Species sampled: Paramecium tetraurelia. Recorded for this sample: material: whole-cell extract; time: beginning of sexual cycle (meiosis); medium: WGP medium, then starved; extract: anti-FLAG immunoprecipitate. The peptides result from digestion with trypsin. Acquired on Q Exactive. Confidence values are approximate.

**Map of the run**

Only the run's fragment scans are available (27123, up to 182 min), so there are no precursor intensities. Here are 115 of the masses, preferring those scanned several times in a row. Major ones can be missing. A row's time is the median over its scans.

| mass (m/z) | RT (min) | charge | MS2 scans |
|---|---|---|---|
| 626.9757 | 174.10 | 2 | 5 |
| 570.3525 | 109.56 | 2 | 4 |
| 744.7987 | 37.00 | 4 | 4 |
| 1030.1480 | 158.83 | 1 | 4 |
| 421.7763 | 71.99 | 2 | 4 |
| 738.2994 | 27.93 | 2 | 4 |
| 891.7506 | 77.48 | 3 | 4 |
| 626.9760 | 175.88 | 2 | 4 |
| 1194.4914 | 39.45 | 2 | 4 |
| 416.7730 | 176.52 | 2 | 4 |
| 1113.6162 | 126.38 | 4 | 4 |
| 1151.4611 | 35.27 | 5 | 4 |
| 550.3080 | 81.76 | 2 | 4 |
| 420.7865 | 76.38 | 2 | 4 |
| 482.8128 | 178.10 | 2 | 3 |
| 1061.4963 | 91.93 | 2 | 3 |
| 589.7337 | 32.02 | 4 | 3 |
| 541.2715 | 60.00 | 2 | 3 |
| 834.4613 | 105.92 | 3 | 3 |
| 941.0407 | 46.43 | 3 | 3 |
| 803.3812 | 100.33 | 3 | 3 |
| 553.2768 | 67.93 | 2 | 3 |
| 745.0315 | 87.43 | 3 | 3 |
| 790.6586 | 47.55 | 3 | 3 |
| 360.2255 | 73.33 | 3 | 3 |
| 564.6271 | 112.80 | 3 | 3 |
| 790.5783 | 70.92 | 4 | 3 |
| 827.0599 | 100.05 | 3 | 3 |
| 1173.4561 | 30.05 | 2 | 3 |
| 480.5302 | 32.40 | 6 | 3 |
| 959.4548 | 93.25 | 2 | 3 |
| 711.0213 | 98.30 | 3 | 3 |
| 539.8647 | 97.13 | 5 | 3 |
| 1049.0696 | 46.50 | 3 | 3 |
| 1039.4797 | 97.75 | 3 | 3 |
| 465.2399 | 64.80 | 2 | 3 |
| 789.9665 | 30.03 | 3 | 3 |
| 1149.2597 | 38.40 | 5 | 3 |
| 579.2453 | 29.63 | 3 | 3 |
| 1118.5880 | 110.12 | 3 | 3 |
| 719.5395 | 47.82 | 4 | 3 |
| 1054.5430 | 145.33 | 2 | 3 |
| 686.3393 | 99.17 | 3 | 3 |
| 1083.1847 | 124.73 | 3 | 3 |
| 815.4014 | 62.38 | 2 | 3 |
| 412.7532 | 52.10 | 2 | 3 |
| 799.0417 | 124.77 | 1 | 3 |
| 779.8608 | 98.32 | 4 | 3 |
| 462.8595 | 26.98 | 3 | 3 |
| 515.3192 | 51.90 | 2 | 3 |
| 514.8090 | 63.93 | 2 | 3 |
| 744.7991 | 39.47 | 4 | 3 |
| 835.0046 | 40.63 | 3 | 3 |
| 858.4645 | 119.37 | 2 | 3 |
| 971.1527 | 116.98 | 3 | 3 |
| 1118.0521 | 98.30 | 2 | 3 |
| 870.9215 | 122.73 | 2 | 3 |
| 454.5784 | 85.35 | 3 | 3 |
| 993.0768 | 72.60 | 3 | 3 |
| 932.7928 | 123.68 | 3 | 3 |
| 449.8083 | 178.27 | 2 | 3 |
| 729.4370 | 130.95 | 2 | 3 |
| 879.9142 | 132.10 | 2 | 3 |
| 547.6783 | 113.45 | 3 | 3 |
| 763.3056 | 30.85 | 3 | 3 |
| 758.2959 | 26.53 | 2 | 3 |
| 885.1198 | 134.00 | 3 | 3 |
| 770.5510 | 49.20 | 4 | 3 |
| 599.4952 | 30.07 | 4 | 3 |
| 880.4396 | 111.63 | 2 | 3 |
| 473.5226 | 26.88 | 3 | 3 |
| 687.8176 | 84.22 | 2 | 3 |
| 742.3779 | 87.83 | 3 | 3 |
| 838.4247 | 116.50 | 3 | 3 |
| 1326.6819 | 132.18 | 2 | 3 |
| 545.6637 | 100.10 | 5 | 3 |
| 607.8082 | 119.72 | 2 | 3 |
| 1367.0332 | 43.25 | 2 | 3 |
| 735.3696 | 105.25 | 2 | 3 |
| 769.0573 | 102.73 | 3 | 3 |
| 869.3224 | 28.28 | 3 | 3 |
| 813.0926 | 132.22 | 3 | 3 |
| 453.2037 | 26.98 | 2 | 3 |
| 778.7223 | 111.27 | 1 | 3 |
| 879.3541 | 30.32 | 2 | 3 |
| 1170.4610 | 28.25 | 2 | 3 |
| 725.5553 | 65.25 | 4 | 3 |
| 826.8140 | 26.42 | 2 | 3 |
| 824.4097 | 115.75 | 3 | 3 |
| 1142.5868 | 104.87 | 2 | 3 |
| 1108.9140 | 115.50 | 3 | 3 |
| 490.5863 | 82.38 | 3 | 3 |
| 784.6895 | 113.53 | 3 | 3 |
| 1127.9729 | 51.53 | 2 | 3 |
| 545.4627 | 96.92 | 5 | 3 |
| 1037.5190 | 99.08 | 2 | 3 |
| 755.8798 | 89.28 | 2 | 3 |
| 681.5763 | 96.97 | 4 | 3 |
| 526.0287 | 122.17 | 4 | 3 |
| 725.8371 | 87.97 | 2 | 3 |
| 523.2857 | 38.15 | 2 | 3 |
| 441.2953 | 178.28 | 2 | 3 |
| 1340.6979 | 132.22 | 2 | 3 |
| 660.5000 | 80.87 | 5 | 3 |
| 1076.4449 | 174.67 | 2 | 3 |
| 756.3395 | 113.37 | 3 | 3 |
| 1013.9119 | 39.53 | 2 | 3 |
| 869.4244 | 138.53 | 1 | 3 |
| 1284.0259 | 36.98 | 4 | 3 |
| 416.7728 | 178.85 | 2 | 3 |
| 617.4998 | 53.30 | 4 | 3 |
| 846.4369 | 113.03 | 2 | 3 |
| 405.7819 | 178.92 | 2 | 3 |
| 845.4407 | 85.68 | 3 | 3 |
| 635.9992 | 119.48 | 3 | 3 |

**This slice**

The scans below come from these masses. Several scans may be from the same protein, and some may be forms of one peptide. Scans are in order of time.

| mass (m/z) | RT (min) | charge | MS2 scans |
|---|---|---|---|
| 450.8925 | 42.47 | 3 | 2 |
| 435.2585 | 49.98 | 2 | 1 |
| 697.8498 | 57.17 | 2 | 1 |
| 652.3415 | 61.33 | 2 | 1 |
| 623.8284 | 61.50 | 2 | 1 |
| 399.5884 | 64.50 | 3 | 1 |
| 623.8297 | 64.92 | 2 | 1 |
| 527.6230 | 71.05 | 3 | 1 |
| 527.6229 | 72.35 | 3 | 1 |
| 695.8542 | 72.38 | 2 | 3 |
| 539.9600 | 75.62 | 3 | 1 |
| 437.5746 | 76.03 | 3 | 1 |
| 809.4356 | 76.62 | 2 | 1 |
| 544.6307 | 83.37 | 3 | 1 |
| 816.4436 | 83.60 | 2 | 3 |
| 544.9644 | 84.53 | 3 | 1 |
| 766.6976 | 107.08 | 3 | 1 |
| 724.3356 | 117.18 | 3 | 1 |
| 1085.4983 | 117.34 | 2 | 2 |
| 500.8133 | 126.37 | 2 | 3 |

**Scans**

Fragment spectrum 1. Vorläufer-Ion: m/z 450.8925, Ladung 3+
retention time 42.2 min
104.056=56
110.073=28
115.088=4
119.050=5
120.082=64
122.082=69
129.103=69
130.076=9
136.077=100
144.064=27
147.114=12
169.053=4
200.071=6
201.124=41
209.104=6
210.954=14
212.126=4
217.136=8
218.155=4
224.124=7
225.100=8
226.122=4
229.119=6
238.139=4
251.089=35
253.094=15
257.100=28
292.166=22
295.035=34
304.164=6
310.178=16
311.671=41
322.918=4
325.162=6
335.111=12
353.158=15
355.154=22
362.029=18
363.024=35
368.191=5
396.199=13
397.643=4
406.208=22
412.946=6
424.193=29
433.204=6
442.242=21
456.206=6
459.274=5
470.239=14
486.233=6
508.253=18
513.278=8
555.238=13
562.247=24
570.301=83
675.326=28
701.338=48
Fragment matches: 147.114 -> y1+, 442.242 -> y4+, 513.278 -> y5+, 570.301 -> y6+, 701.338 -> y7+, 292.166 -> b2+, 406.208 -> b3+, 129.103 -> y1-H2O+, 201.124 -> y2-NH3+, 486.233 -> b4-NH3+, 353.158 -> internal GASH, 110.073 -> imm H, 120.082 -> imm F, 136.077 -> imm Y
Possible identities:
#1 YKNPFMGASHAK: 98%
Protein: 40S ribosomal protein S23 (GSPATT00000332001, A0BBI0)

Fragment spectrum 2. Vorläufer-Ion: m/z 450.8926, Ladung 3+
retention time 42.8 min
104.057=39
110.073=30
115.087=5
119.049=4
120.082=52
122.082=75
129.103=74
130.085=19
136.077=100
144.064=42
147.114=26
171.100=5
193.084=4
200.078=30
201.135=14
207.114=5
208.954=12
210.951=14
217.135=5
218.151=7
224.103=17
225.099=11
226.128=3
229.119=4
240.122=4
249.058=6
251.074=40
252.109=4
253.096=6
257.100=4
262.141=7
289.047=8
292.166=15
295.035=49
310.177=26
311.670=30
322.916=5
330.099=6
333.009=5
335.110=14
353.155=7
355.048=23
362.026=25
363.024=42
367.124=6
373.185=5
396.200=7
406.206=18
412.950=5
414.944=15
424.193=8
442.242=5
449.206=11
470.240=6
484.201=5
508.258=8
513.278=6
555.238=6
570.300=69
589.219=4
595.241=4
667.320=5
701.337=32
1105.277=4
Same precursor as scan 1. Recurring here: scan 1's b2+, b3+, y1+, y4+, y5+, y6+ and y7+.
Fragment matches: 147.114 -> y1+, 218.151 -> y2+, 442.242 -> y4+, 513.278 -> y5+, 570.300 -> y6+, 701.337 -> y7+, 292.166 -> b2+, 406.206 -> b3+, 129.103 -> y1-H2O+, 130.085 -> y1-NH3+, 353.155 -> internal GASH, 110.073 -> imm H, 120.082 -> imm F, 136.077 -> imm Y
Possible identities:
#1 YKNPFMGASHAK: 99%
Protein: 40S ribosomal protein S23 (GSPATT00000332001, A0BBI0)

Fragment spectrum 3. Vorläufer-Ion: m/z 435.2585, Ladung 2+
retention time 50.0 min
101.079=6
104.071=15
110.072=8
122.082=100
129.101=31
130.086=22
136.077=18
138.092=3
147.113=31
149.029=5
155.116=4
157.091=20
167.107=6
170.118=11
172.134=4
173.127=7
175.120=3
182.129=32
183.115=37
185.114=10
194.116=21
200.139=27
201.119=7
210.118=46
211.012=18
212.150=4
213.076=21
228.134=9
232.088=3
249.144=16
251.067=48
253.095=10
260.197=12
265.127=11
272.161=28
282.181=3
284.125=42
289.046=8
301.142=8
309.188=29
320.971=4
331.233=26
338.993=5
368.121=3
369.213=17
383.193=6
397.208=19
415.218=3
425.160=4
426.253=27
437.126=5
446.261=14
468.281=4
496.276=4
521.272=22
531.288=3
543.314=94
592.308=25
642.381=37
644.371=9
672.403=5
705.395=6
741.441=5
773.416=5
Fragment matches: 147.113 -> y1+, 260.197 -> y2+, 331.233 -> y3+, 446.261 -> y4+, 543.314 -> y5+, 272.161 -> y5++, 642.381 -> y6+, 228.134 -> b2+, 129.101 -> y1-H2O+, 130.086 -> y1-NH3+, 309.188 -> b3-H2O+, 521.272 -> b5-H2O+, 592.308 -> b6-H2O+, 705.395 -> b7-H2O+, 200.139 -> a2+, 426.253 -> precursor-H2O++, 284.125 -> internal PDA, 383.193 -> internal VPDA, 397.208 -> internal PDAI
Possible identities:
#1 QVVPDAIK: 50%
#2 QVVPDALK: 50%
Protein: 60S ribosomal protein L13a (GSPATT00029718001, A0BKM0)

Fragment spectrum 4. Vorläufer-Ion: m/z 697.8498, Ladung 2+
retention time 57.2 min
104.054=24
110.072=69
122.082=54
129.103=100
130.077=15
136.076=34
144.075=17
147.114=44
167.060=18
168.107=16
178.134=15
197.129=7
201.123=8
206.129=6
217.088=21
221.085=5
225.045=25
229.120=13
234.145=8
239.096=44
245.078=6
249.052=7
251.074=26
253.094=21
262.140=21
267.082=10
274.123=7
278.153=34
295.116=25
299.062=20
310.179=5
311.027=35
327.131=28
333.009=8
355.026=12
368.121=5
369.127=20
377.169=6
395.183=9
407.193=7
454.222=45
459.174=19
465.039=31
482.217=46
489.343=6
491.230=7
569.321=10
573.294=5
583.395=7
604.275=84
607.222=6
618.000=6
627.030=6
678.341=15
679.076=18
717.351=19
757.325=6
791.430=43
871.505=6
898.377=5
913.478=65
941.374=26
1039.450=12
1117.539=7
Fragment matches: 147.114 -> y1+, 278.153 -> y2+, 604.275 -> y5+, 717.351 -> y6+, 913.478 -> y8+, 274.123 -> b3+, 482.217 -> b5+, 678.341 -> b7+, 791.430 -> b8+, 1117.539 -> b11+, 129.103 -> y1-H2O+, 454.222 -> a5+, 327.131 -> internal PND, 104.054 -> imm M, 110.072 -> imm H
Possible identities:
#1 LCGAHPVIPNDMK: 99%
Protein: Uncharacterized protein (GSPATT00027625001, A0BDH9)

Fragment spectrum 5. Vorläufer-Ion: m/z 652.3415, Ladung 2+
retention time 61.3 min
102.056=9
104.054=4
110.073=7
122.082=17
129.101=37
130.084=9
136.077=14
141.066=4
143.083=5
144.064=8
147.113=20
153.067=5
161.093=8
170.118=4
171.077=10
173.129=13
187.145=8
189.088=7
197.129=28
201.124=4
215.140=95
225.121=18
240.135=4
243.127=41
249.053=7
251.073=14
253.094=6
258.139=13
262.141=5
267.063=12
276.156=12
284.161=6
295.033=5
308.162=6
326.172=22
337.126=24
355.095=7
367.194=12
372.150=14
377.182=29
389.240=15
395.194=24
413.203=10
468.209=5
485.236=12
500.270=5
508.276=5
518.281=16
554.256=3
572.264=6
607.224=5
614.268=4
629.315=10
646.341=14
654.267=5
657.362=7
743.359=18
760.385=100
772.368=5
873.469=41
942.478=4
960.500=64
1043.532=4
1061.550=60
Fragment matches: 147.113 -> y1+, 276.156 -> y2+, 389.240 -> y3+, 518.281 -> y4+, 646.341 -> y5+, 760.385 -> y6+, 873.469 -> y7+, 960.500 -> y8+, 1061.550 -> y9+, 129.101 -> y1-H2O+, 130.084 -> y1-NH3+, 500.270 -> y4-H2O+, 629.315 -> y5-NH3+, 743.359 -> y6-NH3+, 1043.532 -> y9-H2O+, 225.121 -> b2-H2O+, 326.172 -> b3-H2O+, 413.203 -> b4-H2O+, 102.056 -> a1+, 215.140 -> a2+, 161.093 -> internal TS-CO, 171.077 -> internal TS-H2O, 173.129 -> internal SI-CO, 189.088 -> internal TS, 201.124 -> internal SI, 372.150 -> internal NQE, 485.236 -> internal INQE
Possible identities:
#1 ELTSINQELEK: 99%
Protein: a variant or close relative of 60S ribosomal protein L13a (GSPATT00029718001, A0BKM0)

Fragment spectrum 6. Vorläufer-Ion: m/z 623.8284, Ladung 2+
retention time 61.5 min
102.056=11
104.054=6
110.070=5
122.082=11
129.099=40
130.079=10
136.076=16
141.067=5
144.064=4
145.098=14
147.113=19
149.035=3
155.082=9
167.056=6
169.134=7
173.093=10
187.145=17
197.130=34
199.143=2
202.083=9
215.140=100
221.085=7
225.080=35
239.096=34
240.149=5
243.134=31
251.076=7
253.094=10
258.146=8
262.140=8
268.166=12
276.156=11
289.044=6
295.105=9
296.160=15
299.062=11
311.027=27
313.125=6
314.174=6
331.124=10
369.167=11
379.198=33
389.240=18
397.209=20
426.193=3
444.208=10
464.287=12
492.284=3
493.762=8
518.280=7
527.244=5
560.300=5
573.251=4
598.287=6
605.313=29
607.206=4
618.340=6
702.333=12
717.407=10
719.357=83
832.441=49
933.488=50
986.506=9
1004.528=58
Fragment matches: 147.113 -> y1+, 276.156 -> y2+, 389.240 -> y3+, 518.280 -> y4+, 605.313 -> y5+, 719.357 -> y6+, 832.441 -> y7+, 933.488 -> y8+, 1004.528 -> y9+, 243.134 -> b2+, 314.174 -> b3+, 258.146 -> y2-H2O+, 702.333 -> y6-NH3+, 986.506 -> y9-H2O+, 493.762 -> y9-H2O++, 296.160 -> b3-H2O+, 397.209 -> b4-H2O+, 102.056 -> a1+, 215.140 -> a2+, 145.098 -> internal AT-CO, 155.082 -> internal AT-H2O, 173.093 -> internal AT, 202.083 -> internal NS, 331.124 -> internal NSE, 444.208 -> internal INSE
Possible identities:
#1 ELATINSELEK: 99%
Protein: a variant or close relative of 60S ribosomal protein L13a (GSPATT00029718001, A0BKM0)

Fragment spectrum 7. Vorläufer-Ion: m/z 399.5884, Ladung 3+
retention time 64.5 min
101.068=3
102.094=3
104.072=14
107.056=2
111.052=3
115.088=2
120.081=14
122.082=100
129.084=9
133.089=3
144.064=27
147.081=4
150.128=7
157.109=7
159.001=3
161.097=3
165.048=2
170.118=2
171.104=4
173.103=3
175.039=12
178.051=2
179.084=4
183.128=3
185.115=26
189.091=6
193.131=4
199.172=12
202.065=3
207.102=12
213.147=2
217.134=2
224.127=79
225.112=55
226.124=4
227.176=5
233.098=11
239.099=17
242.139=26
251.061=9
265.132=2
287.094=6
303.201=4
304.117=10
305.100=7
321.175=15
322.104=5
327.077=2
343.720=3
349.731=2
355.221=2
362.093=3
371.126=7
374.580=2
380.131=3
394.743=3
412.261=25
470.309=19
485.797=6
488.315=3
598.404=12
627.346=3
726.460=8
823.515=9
Fragment matches: 470.309 -> y4+, 598.404 -> y5+, 726.460 -> y6+, 823.515 -> y7+, 412.261 -> y7++, 485.797 -> y8++, 227.176 -> b2+, 157.109 -> y1-H2O+, 129.084 -> y2-NH3++, 355.221 -> b6-H2O++, 120.081 -> imm F
Possible identities:
#1 ILFPQKPVVR: 90%
Protein: DNA-directed RNA polymerase subunit beta (GSPATT00022596001, A0E2A7)

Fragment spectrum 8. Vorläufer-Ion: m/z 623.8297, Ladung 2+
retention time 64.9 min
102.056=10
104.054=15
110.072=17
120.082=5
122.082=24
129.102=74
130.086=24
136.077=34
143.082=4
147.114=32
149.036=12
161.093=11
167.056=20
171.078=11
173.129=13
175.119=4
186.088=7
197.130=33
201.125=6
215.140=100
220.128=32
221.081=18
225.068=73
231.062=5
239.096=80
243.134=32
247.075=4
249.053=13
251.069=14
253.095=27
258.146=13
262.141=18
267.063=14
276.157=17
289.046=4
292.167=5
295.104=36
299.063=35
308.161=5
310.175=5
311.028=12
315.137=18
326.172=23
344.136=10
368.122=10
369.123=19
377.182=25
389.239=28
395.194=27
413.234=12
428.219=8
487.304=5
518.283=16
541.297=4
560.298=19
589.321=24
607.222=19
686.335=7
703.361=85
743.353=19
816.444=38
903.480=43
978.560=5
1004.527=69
Fragment matches: 147.114 -> y1+, 276.157 -> y2+, 389.239 -> y3+, 518.283 -> y4+, 589.321 -> y5+, 703.361 -> y6+, 816.444 -> y7+, 903.480 -> y8+, 1004.527 -> y9+, 243.134 -> b2+, 129.102 -> y1-H2O+, 130.086 -> y1-NH3+, 258.146 -> y2-H2O+, 686.335 -> y6-NH3+, 326.172 -> b3-H2O+, 102.056 -> a1+, 215.140 -> a2+
Possible identities:
#1 ELTSINAELEK: 99%
Protein: 60S ribosomal protein L13a (GSPATT00029718001, A0BKM0)

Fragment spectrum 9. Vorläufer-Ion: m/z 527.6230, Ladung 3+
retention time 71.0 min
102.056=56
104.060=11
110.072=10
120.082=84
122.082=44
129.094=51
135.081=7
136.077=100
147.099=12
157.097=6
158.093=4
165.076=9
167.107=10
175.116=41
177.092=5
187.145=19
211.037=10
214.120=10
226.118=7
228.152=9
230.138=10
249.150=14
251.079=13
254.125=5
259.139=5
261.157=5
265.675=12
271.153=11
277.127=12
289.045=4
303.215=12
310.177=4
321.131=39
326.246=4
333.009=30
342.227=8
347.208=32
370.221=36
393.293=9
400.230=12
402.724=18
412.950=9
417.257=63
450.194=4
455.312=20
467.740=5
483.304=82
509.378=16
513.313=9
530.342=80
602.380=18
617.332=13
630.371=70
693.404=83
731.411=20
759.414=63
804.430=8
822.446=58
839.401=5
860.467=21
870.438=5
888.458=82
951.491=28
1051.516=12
Fragment matches: 303.215 -> y2+, 417.257 -> y3+, 530.342 -> y4+, 265.675 -> y4++, 693.404 -> y5+, 347.208 -> y5++, 822.446 -> y6+, 951.491 -> y7+, 271.153 -> b2+, 136.077 -> b2++, 370.221 -> b3+, 483.304 -> b4+, 630.371 -> b5+, 759.414 -> b6+, 888.458 -> b7+, 1051.516 -> b8+, 158.093 -> y1-NH3+, 400.230 -> y3-NH3+, 513.313 -> y4-NH3+, 804.430 -> y6-H2O+, 402.724 -> y6-H2O++, 467.740 -> y7-NH3++, 254.125 -> b2-NH3+, 870.438 -> b7-H2O+, 342.227 -> a3+, 455.312 -> a4+, 602.380 -> a5+, 860.467 -> a7+, 102.056 -> imm E, 120.082 -> imm F
Possible identities:
#1 NRVIFEEYLNKR: 99%
Protein: 60S ribosomal protein L13a (GSPATT00029718001, A0BKM0)

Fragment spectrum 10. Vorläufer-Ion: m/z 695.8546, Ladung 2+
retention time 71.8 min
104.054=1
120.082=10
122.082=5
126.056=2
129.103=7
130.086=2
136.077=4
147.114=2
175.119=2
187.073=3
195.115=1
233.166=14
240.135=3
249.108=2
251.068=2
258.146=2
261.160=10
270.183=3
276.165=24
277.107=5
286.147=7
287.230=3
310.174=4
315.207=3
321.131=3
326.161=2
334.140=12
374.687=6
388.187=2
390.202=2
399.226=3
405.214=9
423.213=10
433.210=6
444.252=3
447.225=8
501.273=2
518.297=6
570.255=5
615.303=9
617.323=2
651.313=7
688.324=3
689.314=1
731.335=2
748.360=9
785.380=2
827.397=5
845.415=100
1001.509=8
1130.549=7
Fragment matches: 175.119 -> y1+, 276.165 -> y2+, 651.313 -> y5+, 748.360 -> y6+, 374.687 -> y6++, 845.415 -> y7+, 423.213 -> y7++, 1001.509 -> y9+, 1130.549 -> y10+, 261.160 -> b2+, 390.202 -> b3+, 447.225 -> b4+, 731.335 -> y6-NH3+, 827.397 -> y7-H2O+, 233.166 -> a2+, 187.073 -> internal EG, 195.115 -> internal PP, 334.140 -> internal FEG, 433.210 -> internal FEGV, 570.255 -> internal PPPYD, 120.082 -> imm F, 136.077 -> imm Y
Possible identities:
#1 IFEGVPPPYDTR: 99%
Protein: a variant or close relative of 60S ribosomal protein L13a (GSPATT00029718001, A0BKM0)

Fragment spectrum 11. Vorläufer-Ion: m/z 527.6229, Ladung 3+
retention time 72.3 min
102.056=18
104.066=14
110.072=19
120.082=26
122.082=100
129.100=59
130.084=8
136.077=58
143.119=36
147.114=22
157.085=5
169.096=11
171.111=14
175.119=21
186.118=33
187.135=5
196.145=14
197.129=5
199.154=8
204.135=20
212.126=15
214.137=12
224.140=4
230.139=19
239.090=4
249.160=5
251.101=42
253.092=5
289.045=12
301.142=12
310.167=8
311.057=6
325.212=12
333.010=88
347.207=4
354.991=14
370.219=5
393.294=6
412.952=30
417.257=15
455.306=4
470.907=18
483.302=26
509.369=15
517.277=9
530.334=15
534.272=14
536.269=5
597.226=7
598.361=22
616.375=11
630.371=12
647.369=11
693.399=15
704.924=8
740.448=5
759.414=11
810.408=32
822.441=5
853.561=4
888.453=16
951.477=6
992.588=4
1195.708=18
The same precursor as scan 9. Shared peaks include that scan's b6+, b7+, y3+, y4+, y5+, y5++, y6+ and y7+.
Fragment matches: 175.119 -> y1+, 417.257 -> y3+, 530.334 -> y4+, 693.399 -> y5+, 347.207 -> y5++, 822.441 -> y6+, 951.477 -> y7+, 136.077 -> b2++, 370.219 -> b3+, 483.302 -> b4+, 630.371 -> b5+, 759.414 -> b6+, 888.453 -> b7+, 455.306 -> a4+, 102.056 -> imm E, 120.082 -> imm F
Possible identities:
#1 NRVIFEEYLNKR: 99%
Protein: 60S ribosomal protein L13a (GSPATT00029718001, A0BKM0)

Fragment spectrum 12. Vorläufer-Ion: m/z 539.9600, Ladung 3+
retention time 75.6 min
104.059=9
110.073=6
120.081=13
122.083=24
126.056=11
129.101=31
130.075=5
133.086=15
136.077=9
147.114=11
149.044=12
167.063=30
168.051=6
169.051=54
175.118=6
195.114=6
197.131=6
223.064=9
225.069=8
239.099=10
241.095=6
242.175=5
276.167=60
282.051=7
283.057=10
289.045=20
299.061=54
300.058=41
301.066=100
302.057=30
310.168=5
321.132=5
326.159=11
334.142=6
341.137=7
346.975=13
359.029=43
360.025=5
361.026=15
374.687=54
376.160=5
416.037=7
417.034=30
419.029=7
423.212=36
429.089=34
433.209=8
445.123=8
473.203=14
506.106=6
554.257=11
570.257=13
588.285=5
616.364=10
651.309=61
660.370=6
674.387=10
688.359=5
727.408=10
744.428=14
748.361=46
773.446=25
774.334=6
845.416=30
Fragment matches: 175.118 -> y1+, 276.167 -> y2+, 554.257 -> y4+, 651.309 -> y5+, 326.159 -> y5++, 748.361 -> y6+, 374.687 -> y6++, 845.416 -> y7+, 423.212 -> y7++, 674.387 -> b6+, 130.075 -> y2-NH3++, 334.142 -> internal FEG, 433.209 -> internal VFEG, 473.203 -> internal PPYD, 570.257 -> internal PPPYD, 120.081 -> imm F, 136.077 -> imm Y
Possible identities:
#1 LKVFEGVPPPYDTR: 99%
Protein: 60S ribosomal protein L13a (GSPATT00029718001, A0BKM0)

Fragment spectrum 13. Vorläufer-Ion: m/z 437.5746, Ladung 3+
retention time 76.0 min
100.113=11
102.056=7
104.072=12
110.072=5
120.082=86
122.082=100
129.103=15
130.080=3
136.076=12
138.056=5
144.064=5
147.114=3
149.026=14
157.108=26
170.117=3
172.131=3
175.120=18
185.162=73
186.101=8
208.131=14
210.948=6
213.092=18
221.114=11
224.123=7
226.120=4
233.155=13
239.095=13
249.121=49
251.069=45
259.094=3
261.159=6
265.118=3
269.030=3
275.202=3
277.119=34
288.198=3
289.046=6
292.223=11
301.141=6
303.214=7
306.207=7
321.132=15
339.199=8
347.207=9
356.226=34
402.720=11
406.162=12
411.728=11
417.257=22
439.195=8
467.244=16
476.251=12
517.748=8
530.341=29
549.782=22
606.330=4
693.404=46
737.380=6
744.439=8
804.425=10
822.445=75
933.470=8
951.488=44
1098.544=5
Compared with scan 11, the neutral mass is about 270.14 Da lighter. Shared peaks include scan 11's y1+, y3+, y4+, y5+, y5++, y6+ and y7+.
Fragment matches: 175.120 -> y1+, 303.214 -> y2+, 417.257 -> y3+, 530.341 -> y4+, 693.404 -> y5+, 347.207 -> y5++, 822.445 -> y6+, 411.728 -> y6++, 951.488 -> y7+, 476.251 -> y7++, 549.782 -> y8++, 606.330 -> y9++, 157.108 -> y1-H2O+, 402.720 -> y6-H2O++, 933.470 -> y7-H2O+, 467.244 -> y7-H2O++, 185.162 -> a2+, 259.094 -> internal EE, 261.159 -> internal IF, 277.119 -> internal FE, 356.226 -> internal LNK, 406.162 -> internal FEE, 102.056 -> imm E, 120.082 -> imm F, 136.076 -> imm Y
Possible identities:
#1 VIFEEYLNKR: 99%
Protein: 60S ribosomal protein L13a (GSPATT00029718001, A0BKM0)

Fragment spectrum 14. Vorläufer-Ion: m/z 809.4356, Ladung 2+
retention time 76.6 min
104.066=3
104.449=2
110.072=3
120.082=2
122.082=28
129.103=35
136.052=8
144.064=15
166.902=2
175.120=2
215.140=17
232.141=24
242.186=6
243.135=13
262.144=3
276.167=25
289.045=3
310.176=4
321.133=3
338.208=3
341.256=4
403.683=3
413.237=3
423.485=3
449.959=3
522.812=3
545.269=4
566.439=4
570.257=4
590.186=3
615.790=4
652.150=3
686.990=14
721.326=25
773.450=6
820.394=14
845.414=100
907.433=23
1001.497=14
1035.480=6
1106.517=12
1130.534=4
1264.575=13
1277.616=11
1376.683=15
The same neutral mass as scan 12, in a different charge state. Recurring here: scan 12's y1+, y2+ and y7+.
Fragment matches: 175.120 -> y1+, 276.167 -> y2+, 845.414 -> y7+, 1001.497 -> y9+, 1130.534 -> y10+, 1277.616 -> y11+, 1376.683 -> y12+, 242.186 -> b2+, 341.256 -> b3+, 773.450 -> b7+, 570.257 -> internal PPPYD, 120.082 -> imm F
Possible identities:
#1 LKVFEGVPPPYDTR: 99%
Protein: 60S ribosomal protein L13a (GSPATT00029718001, A0BKM0)

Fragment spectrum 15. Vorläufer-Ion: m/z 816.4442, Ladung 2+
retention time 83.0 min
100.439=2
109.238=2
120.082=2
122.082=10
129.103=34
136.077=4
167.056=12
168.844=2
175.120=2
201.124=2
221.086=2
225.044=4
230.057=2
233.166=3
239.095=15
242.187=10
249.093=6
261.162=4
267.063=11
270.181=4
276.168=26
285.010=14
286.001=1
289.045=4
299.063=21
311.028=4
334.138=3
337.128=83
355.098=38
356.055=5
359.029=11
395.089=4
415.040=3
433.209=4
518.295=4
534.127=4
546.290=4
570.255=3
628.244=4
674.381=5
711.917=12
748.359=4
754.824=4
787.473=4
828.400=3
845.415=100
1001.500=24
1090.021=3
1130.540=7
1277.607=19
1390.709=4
Against scan 10, this peptide measures about 241.18 Da heavier. The peaks in common include scan 10's y1+, y2+, y6+, y7+, y9+ and y10+.
Fragment matches: 175.120 -> y1+, 276.168 -> y2+, 748.359 -> y6+, 845.415 -> y7+, 1001.500 -> y9+, 1130.540 -> y10+, 1277.607 -> y11+, 1390.709 -> y12+, 242.187 -> b2+, 787.473 -> b7+, 828.400 -> y7-NH3+, 334.138 -> internal FEG, 433.209 -> internal FEGV, 518.295 -> internal KIFE, 570.255 -> internal PPPYD, 120.082 -> imm F, 136.077 -> imm Y
Possible identities:
#1 LKIFEGVPPPYDTR: 99%
Protein: a variant or close relative of 60S ribosomal protein L13a (GSPATT00029718001, A0BKM0)

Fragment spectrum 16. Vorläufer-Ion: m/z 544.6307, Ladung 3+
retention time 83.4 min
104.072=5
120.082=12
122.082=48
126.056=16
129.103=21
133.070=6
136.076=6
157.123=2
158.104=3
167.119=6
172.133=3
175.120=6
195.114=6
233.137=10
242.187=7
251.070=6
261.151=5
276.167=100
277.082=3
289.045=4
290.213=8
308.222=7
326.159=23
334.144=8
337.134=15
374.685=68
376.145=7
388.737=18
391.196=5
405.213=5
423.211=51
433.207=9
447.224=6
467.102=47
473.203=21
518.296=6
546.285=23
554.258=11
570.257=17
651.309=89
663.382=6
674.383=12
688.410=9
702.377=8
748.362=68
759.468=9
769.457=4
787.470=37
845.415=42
The same neutral mass as scan 15, in a different charge state and at about the same time. The peaks in common include that scan's b2+, b7+, y1+, y2+, y6+ and y7+.
Fragment matches: 175.120 -> y1+, 276.167 -> y2+, 391.196 -> y3+, 554.258 -> y4+, 651.309 -> y5+, 326.159 -> y5++, 748.362 -> y6+, 374.685 -> y6++, 845.415 -> y7+, 423.211 -> y7++, 242.187 -> b2+, 688.410 -> b6+, 787.470 -> b7+, 769.457 -> b7-H2O+, 167.119 -> internal PP-CO, 195.114 -> internal PP, 433.207 -> internal FEGV, 447.224 -> internal IFEG, 473.203 -> internal PPYD, 518.296 -> internal KIFE, 570.257 -> internal PPPYD, 120.082 -> imm F, 136.076 -> imm Y
Possible identities:
#1 LKIFEGVPPPYDTR: 99%
Protein: a variant or close relative of 60S ribosomal protein L13a (GSPATT00029718001, A0BKM0)

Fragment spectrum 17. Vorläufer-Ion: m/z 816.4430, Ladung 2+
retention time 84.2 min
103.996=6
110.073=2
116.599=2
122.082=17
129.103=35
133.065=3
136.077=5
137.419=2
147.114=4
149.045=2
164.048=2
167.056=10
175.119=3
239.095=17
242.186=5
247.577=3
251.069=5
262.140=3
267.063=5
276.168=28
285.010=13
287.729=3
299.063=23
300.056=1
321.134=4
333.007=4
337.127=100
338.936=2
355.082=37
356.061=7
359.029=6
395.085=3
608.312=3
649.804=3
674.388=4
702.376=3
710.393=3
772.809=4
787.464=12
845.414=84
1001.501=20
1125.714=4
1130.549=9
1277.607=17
The same neutral mass as scan 16, in a different charge state. The peaks in common include scan 16's b2+, b7+, y1+, y2+ and y7+.
Fragment matches: 175.119 -> y1+, 276.168 -> y2+, 845.414 -> y7+, 1001.501 -> y9+, 1130.549 -> y10+, 1277.607 -> y11+, 242.186 -> b2+, 787.464 -> b7+, 136.077 -> imm Y
Possible identities:
#1 LKIFEGVPPPYDTR: 99%
Protein: a variant or close relative of 60S ribosomal protein L13a (GSPATT00029718001, A0BKM0)

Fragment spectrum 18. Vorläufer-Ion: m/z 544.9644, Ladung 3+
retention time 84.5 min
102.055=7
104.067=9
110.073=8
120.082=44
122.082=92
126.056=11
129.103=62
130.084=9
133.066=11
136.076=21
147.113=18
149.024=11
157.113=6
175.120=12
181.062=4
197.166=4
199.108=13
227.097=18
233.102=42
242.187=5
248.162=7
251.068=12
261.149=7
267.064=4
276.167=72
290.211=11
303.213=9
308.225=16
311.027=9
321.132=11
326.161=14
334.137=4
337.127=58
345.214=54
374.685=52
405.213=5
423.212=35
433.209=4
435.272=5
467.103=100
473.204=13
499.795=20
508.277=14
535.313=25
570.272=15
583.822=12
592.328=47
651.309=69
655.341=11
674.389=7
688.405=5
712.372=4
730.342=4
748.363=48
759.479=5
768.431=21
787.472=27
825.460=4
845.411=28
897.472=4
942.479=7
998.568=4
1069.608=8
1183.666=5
Fragment matches: 175.120 -> y1+, 276.167 -> y2+, 651.309 -> y5+, 326.161 -> y5++, 748.363 -> y6+, 374.685 -> y6++, 845.411 -> y7+, 423.212 -> y7++, 242.187 -> b2+, 688.405 -> b6+, 787.472 -> b7+, 759.479 -> a7+, 334.137 -> internal FEG, 433.209 -> internal FEGV, 473.204 -> internal PPYD, 102.055 -> imm E, 120.082 -> imm F, 136.076 -> imm Y
Possible identities:
#1 LKIFEGVPPPYDTR picked at isotope +1: 99%
Protein: a variant or close relative of 60S ribosomal protein L13a (GSPATT00029718001, A0BKM0)

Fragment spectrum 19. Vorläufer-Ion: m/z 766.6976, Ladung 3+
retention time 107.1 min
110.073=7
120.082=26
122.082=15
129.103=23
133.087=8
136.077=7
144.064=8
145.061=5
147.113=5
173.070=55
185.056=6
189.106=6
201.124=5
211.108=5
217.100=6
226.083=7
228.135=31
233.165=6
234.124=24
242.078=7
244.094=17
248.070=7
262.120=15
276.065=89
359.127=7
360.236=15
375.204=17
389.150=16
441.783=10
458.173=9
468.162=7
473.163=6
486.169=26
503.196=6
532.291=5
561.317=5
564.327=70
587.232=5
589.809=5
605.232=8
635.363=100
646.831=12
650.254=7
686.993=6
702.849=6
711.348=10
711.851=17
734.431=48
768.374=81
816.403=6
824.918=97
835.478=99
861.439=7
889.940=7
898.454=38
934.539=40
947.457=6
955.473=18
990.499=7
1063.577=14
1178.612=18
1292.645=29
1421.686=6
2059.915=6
Fragment matches: 147.113 -> y1+, 360.236 -> y3+, 564.327 -> y5+, 635.363 -> y6+, 734.431 -> y7+, 835.478 -> y8+, 934.539 -> y9+, 1063.577 -> y10+, 532.291 -> y10++, 1178.612 -> y11+, 589.809 -> y11++, 1292.645 -> y12+, 646.831 -> y12++, 1421.686 -> y13+, 711.348 -> y13++, 768.374 -> y14++, 824.918 -> y15++, 898.454 -> y16++, 955.473 -> y17++, 276.065 -> b3+, 389.150 -> b4+, 503.196 -> b5+, 650.254 -> b6+, 129.103 -> y1-H2O+, 702.849 -> y13-NH3++, 816.403 -> y15-NH3++, 889.940 -> y16-NH3++, 486.169 -> b5-NH3+, 145.061 -> a2+, 248.070 -> a3+, 189.106 -> internal CL-CO, 201.124 -> internal VT, 217.100 -> internal CL, 226.083 -> internal NE-H2O, 228.135 -> internal LN, 234.124 -> internal NF-CO, 244.094 -> internal NE, 262.120 -> internal NF, 375.204 -> internal LNF, 473.163 -> internal NEND, 120.082 -> imm F, 711.851 -> y13++ M+1
Possible identities:
#1 DGCLNFLNENDEVTVAGFGRK: 99%
Protein: 40S ribosomal protein S23 (GSPATT00000332001, A0BBI0)

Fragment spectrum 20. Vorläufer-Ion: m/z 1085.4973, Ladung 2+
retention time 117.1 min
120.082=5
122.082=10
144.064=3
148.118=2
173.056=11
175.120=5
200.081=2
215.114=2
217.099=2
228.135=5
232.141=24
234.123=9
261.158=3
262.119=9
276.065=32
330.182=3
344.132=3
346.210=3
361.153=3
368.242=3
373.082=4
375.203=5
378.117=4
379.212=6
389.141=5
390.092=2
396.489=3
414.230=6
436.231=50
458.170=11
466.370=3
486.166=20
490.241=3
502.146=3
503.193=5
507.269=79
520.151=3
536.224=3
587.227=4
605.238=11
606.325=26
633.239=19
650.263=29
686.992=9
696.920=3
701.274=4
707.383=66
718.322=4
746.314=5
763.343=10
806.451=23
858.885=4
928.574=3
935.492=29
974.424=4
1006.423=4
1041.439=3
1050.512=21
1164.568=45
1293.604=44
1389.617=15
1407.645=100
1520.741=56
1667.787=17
Compared with scan 19, this peptide measures about 128.09 Da lighter. Shared peaks include scan 19's b3+, b4+, b5+ and b6+. Shifted by that mass: that scan's y3+ to 232.141 (y2+ here), y5+ to 436.231 (y4+ here), y6+ to 507.269 (y5+ here), y7+ to 606.325 (y6+ here), y8+ to 707.383 (y7+ here).
Fragment matches: 175.120 -> y1+, 232.141 -> y2+, 379.212 -> y3+, 436.231 -> y4+, 507.269 -> y5+, 606.325 -> y6+, 707.383 -> y7+, 806.451 -> y8+, 935.492 -> y9+, 1050.512 -> y10+, 1164.568 -> y11+, 1293.604 -> y12+, 1407.645 -> y13+, 1520.741 -> y14+, 1667.787 -> y15+, 173.056 -> b2+, 276.065 -> b3+, 389.141 -> b4+, 503.193 -> b5+, 650.263 -> b6+, 763.343 -> b7+, 1006.423 -> b9+, 215.114 -> y2-NH3+, 490.241 -> y5-NH3+, 1389.617 -> y13-H2O+, 486.166 -> b5-NH3+, 633.239 -> b6-NH3+, 746.314 -> b7-NH3+, 361.153 -> a4+, 217.099 -> internal CL, 228.135 -> internal LN, 234.123 -> internal NF-CO, 261.158 -> internal FL, 262.119 -> internal NF, 375.203 -> internal LNF, 120.082 -> imm F
Possible identities:
#1 DGCLNFLNENDEVTVAGFGR: 99%
Protein: 40S ribosomal protein S23 (GSPATT00000332001, A0BBI0)

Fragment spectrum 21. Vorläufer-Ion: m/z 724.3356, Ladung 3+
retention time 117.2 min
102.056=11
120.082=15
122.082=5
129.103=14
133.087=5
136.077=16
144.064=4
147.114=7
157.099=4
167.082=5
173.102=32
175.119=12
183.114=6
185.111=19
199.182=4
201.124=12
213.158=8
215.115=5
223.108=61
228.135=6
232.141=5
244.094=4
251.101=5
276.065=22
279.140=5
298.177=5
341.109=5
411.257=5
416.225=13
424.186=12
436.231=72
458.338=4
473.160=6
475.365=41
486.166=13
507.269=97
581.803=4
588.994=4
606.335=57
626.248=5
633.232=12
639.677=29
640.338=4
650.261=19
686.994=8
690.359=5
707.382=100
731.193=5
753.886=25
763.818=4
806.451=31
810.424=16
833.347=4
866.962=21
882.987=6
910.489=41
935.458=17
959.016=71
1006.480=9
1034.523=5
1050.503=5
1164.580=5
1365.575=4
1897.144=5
Fragment matches: 175.119 -> y1+, 232.141 -> y2+, 436.231 -> y4+, 507.269 -> y5+, 606.335 -> y6+, 707.382 -> y7+, 806.451 -> y8+, 276.065 -> b3+, 650.261 -> b6+, 215.115 -> y2-NH3+, 690.359 -> y7-NH3+, 486.166 -> b5-NH3+, 633.232 -> b6-NH3+, 183.114 -> internal VT-H2O, 201.124 -> internal VT, 228.135 -> internal LN, 244.094 -> internal NE, 473.160 -> internal NEND, 102.056 -> imm E, 120.082 -> imm F
Possible identities:
#1 DGCLNFLNENDEVTVAGFGR picked at isotope +1: 99%
Protein: 40S ribosomal protein S23 (GSPATT00000332001, A0BBI0)

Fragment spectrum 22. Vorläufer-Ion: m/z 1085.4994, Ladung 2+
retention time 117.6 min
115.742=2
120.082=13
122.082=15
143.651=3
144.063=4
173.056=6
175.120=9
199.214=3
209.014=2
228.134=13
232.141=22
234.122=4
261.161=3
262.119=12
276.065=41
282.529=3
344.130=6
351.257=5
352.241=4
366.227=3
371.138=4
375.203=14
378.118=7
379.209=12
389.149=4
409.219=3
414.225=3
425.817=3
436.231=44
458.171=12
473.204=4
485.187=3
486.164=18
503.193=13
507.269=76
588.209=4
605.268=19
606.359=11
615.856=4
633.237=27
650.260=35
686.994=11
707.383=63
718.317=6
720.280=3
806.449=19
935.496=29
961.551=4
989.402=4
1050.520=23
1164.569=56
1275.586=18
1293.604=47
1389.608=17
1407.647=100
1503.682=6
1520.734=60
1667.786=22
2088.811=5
Same precursor as scan 20. The peaks in common include that scan's y8+, y9+, y10+, y11+, y12+, y13+, y14+ and y15+.
Fragment matches: 175.120 -> y1+, 232.141 -> y2+, 379.209 -> y3+, 436.231 -> y4+, 507.269 -> y5+, 707.383 -> y7+, 806.449 -> y8+, 935.496 -> y9+, 1050.520 -> y10+, 1164.569 -> y11+, 1293.604 -> y12+, 1407.647 -> y13+, 1520.734 -> y14+, 1667.786 -> y15+, 173.056 -> b2+, 276.065 -> b3+, 389.149 -> b4+, 503.193 -> b5+, 650.260 -> b6+, 1275.586 -> y12-H2O+, 371.138 -> b4-H2O+, 485.187 -> b5-H2O+, 486.164 -> b5-NH3+, 633.237 -> b6-NH3+, 989.402 -> b9-NH3+, 228.134 -> internal LN, 234.122 -> internal NF-CO, 261.161 -> internal FL, 262.119 -> internal NF, 375.203 -> internal LNF, 120.082 -> imm F
Possible identities:
#1 DGCLNFLNENDEVTVAGFGR: 99%
Protein: 40S ribosomal protein S23 (GSPATT00000332001, A0BBI0)

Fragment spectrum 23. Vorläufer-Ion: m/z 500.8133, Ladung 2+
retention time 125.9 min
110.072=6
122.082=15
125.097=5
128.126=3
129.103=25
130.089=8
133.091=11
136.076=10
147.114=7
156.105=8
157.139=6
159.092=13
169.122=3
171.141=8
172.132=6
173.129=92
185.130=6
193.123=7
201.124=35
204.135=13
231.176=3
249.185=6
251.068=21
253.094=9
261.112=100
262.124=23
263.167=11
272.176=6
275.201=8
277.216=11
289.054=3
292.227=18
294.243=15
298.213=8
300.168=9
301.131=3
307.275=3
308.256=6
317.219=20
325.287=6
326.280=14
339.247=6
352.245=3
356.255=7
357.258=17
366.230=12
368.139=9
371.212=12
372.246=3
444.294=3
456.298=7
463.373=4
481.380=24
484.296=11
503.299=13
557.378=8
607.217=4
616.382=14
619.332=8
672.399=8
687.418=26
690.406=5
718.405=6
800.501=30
Fragment matches: 147.114 -> y1+, 204.135 -> y2+, 317.219 -> y3+, 503.299 -> y4+, 616.382 -> y5+, 687.418 -> y6+, 800.501 -> y7+, 201.124 -> b2+, 129.103 -> y1-H2O+, 173.129 -> a2+, 298.213 -> internal LLA, 484.296 -> internal LALW, 159.092 -> imm W
Possible identities:
#1 SLLALWLGK: 99%
Protein: 40S ribosomal protein S23 (GSPATT00000332001, A0BBI0)

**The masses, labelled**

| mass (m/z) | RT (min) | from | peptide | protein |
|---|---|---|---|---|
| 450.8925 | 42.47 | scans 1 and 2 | YKNPFMGASHAK | 40S ribosomal protein S23 (A0BBI0) |
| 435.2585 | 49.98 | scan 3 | QVVPDAIK (I or L uncertain) | 60S ribosomal protein L13a (A0BKM0) |
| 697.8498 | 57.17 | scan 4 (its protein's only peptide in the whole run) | LCGAHPVIPNDMK | Uncharacterized protein (A0BDH9) (rests on one peptide) |
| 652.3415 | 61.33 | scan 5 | ELTSINQELEK | a variant or close relative of 60S ribosomal protein L13a (A0BKM0) |
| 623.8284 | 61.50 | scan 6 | ELATINSELEK | a variant or close relative of 60S ribosomal protein L13a (A0BKM0) |
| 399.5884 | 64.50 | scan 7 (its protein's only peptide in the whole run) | ILFPQKPVVR | DNA-directed RNA polymerase subunit beta (A0E2A7) (rests on one peptide) |
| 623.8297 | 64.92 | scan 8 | ELTSINAELEK | 60S ribosomal protein L13a (A0BKM0) |
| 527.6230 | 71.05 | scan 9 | NRVIFEEYLNKR | 60S ribosomal protein L13a (A0BKM0) |
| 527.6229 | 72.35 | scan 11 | NRVIFEEYLNKR | 60S ribosomal protein L13a (A0BKM0) |
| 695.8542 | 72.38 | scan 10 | IFEGVPPPYDTR | a variant or close relative of 60S ribosomal protein L13a (A0BKM0) |
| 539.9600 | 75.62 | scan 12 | LKVFEGVPPPYDTR | 60S ribosomal protein L13a (A0BKM0) |
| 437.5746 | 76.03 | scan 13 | VIFEEYLNKR | 60S ribosomal protein L13a (A0BKM0) |
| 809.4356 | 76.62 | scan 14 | LKVFEGVPPPYDTR | 60S ribosomal protein L13a (A0BKM0) |
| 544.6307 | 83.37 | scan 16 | LKIFEGVPPPYDTR | a variant or close relative of 60S ribosomal protein L13a (A0BKM0) |
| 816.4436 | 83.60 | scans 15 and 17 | LKIFEGVPPPYDTR | a variant or close relative of 60S ribosomal protein L13a (A0BKM0) |
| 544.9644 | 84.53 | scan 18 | LKIFEGVPPPYDTR picked at isotope +1 | a variant or close relative of 60S ribosomal protein L13a (A0BKM0) |
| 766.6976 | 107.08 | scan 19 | DGCLNFLNENDEVTVAGFGRK | 40S ribosomal protein S23 (A0BBI0) |
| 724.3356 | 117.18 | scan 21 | DGCLNFLNENDEVTVAGFGR picked at isotope +1 | 40S ribosomal protein S23 (A0BBI0) |
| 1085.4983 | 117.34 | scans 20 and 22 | DGCLNFLNENDEVTVAGFGR | 40S ribosomal protein S23 (A0BBI0) |
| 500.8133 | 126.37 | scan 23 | SLLALWLGK | 40S ribosomal protein S23 (A0BBI0) |

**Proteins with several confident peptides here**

- Scans 1, 2, 19, 20, 21, 22 and 23: 4 peptides of 40S ribosomal protein S23 (GSPATT00000332001, A0BBI0). These scans cover residues 38-49, 89-109 and 130-138 of its 141 residues.
- Scans 3, 5, 6, 8, 9, 10, 11, 12, 13, 14, 15, 16, 17 and 18: 9 peptides of 60S ribosomal protein L13a (GSPATT00029718001, A0BKM0) or of its close relatives.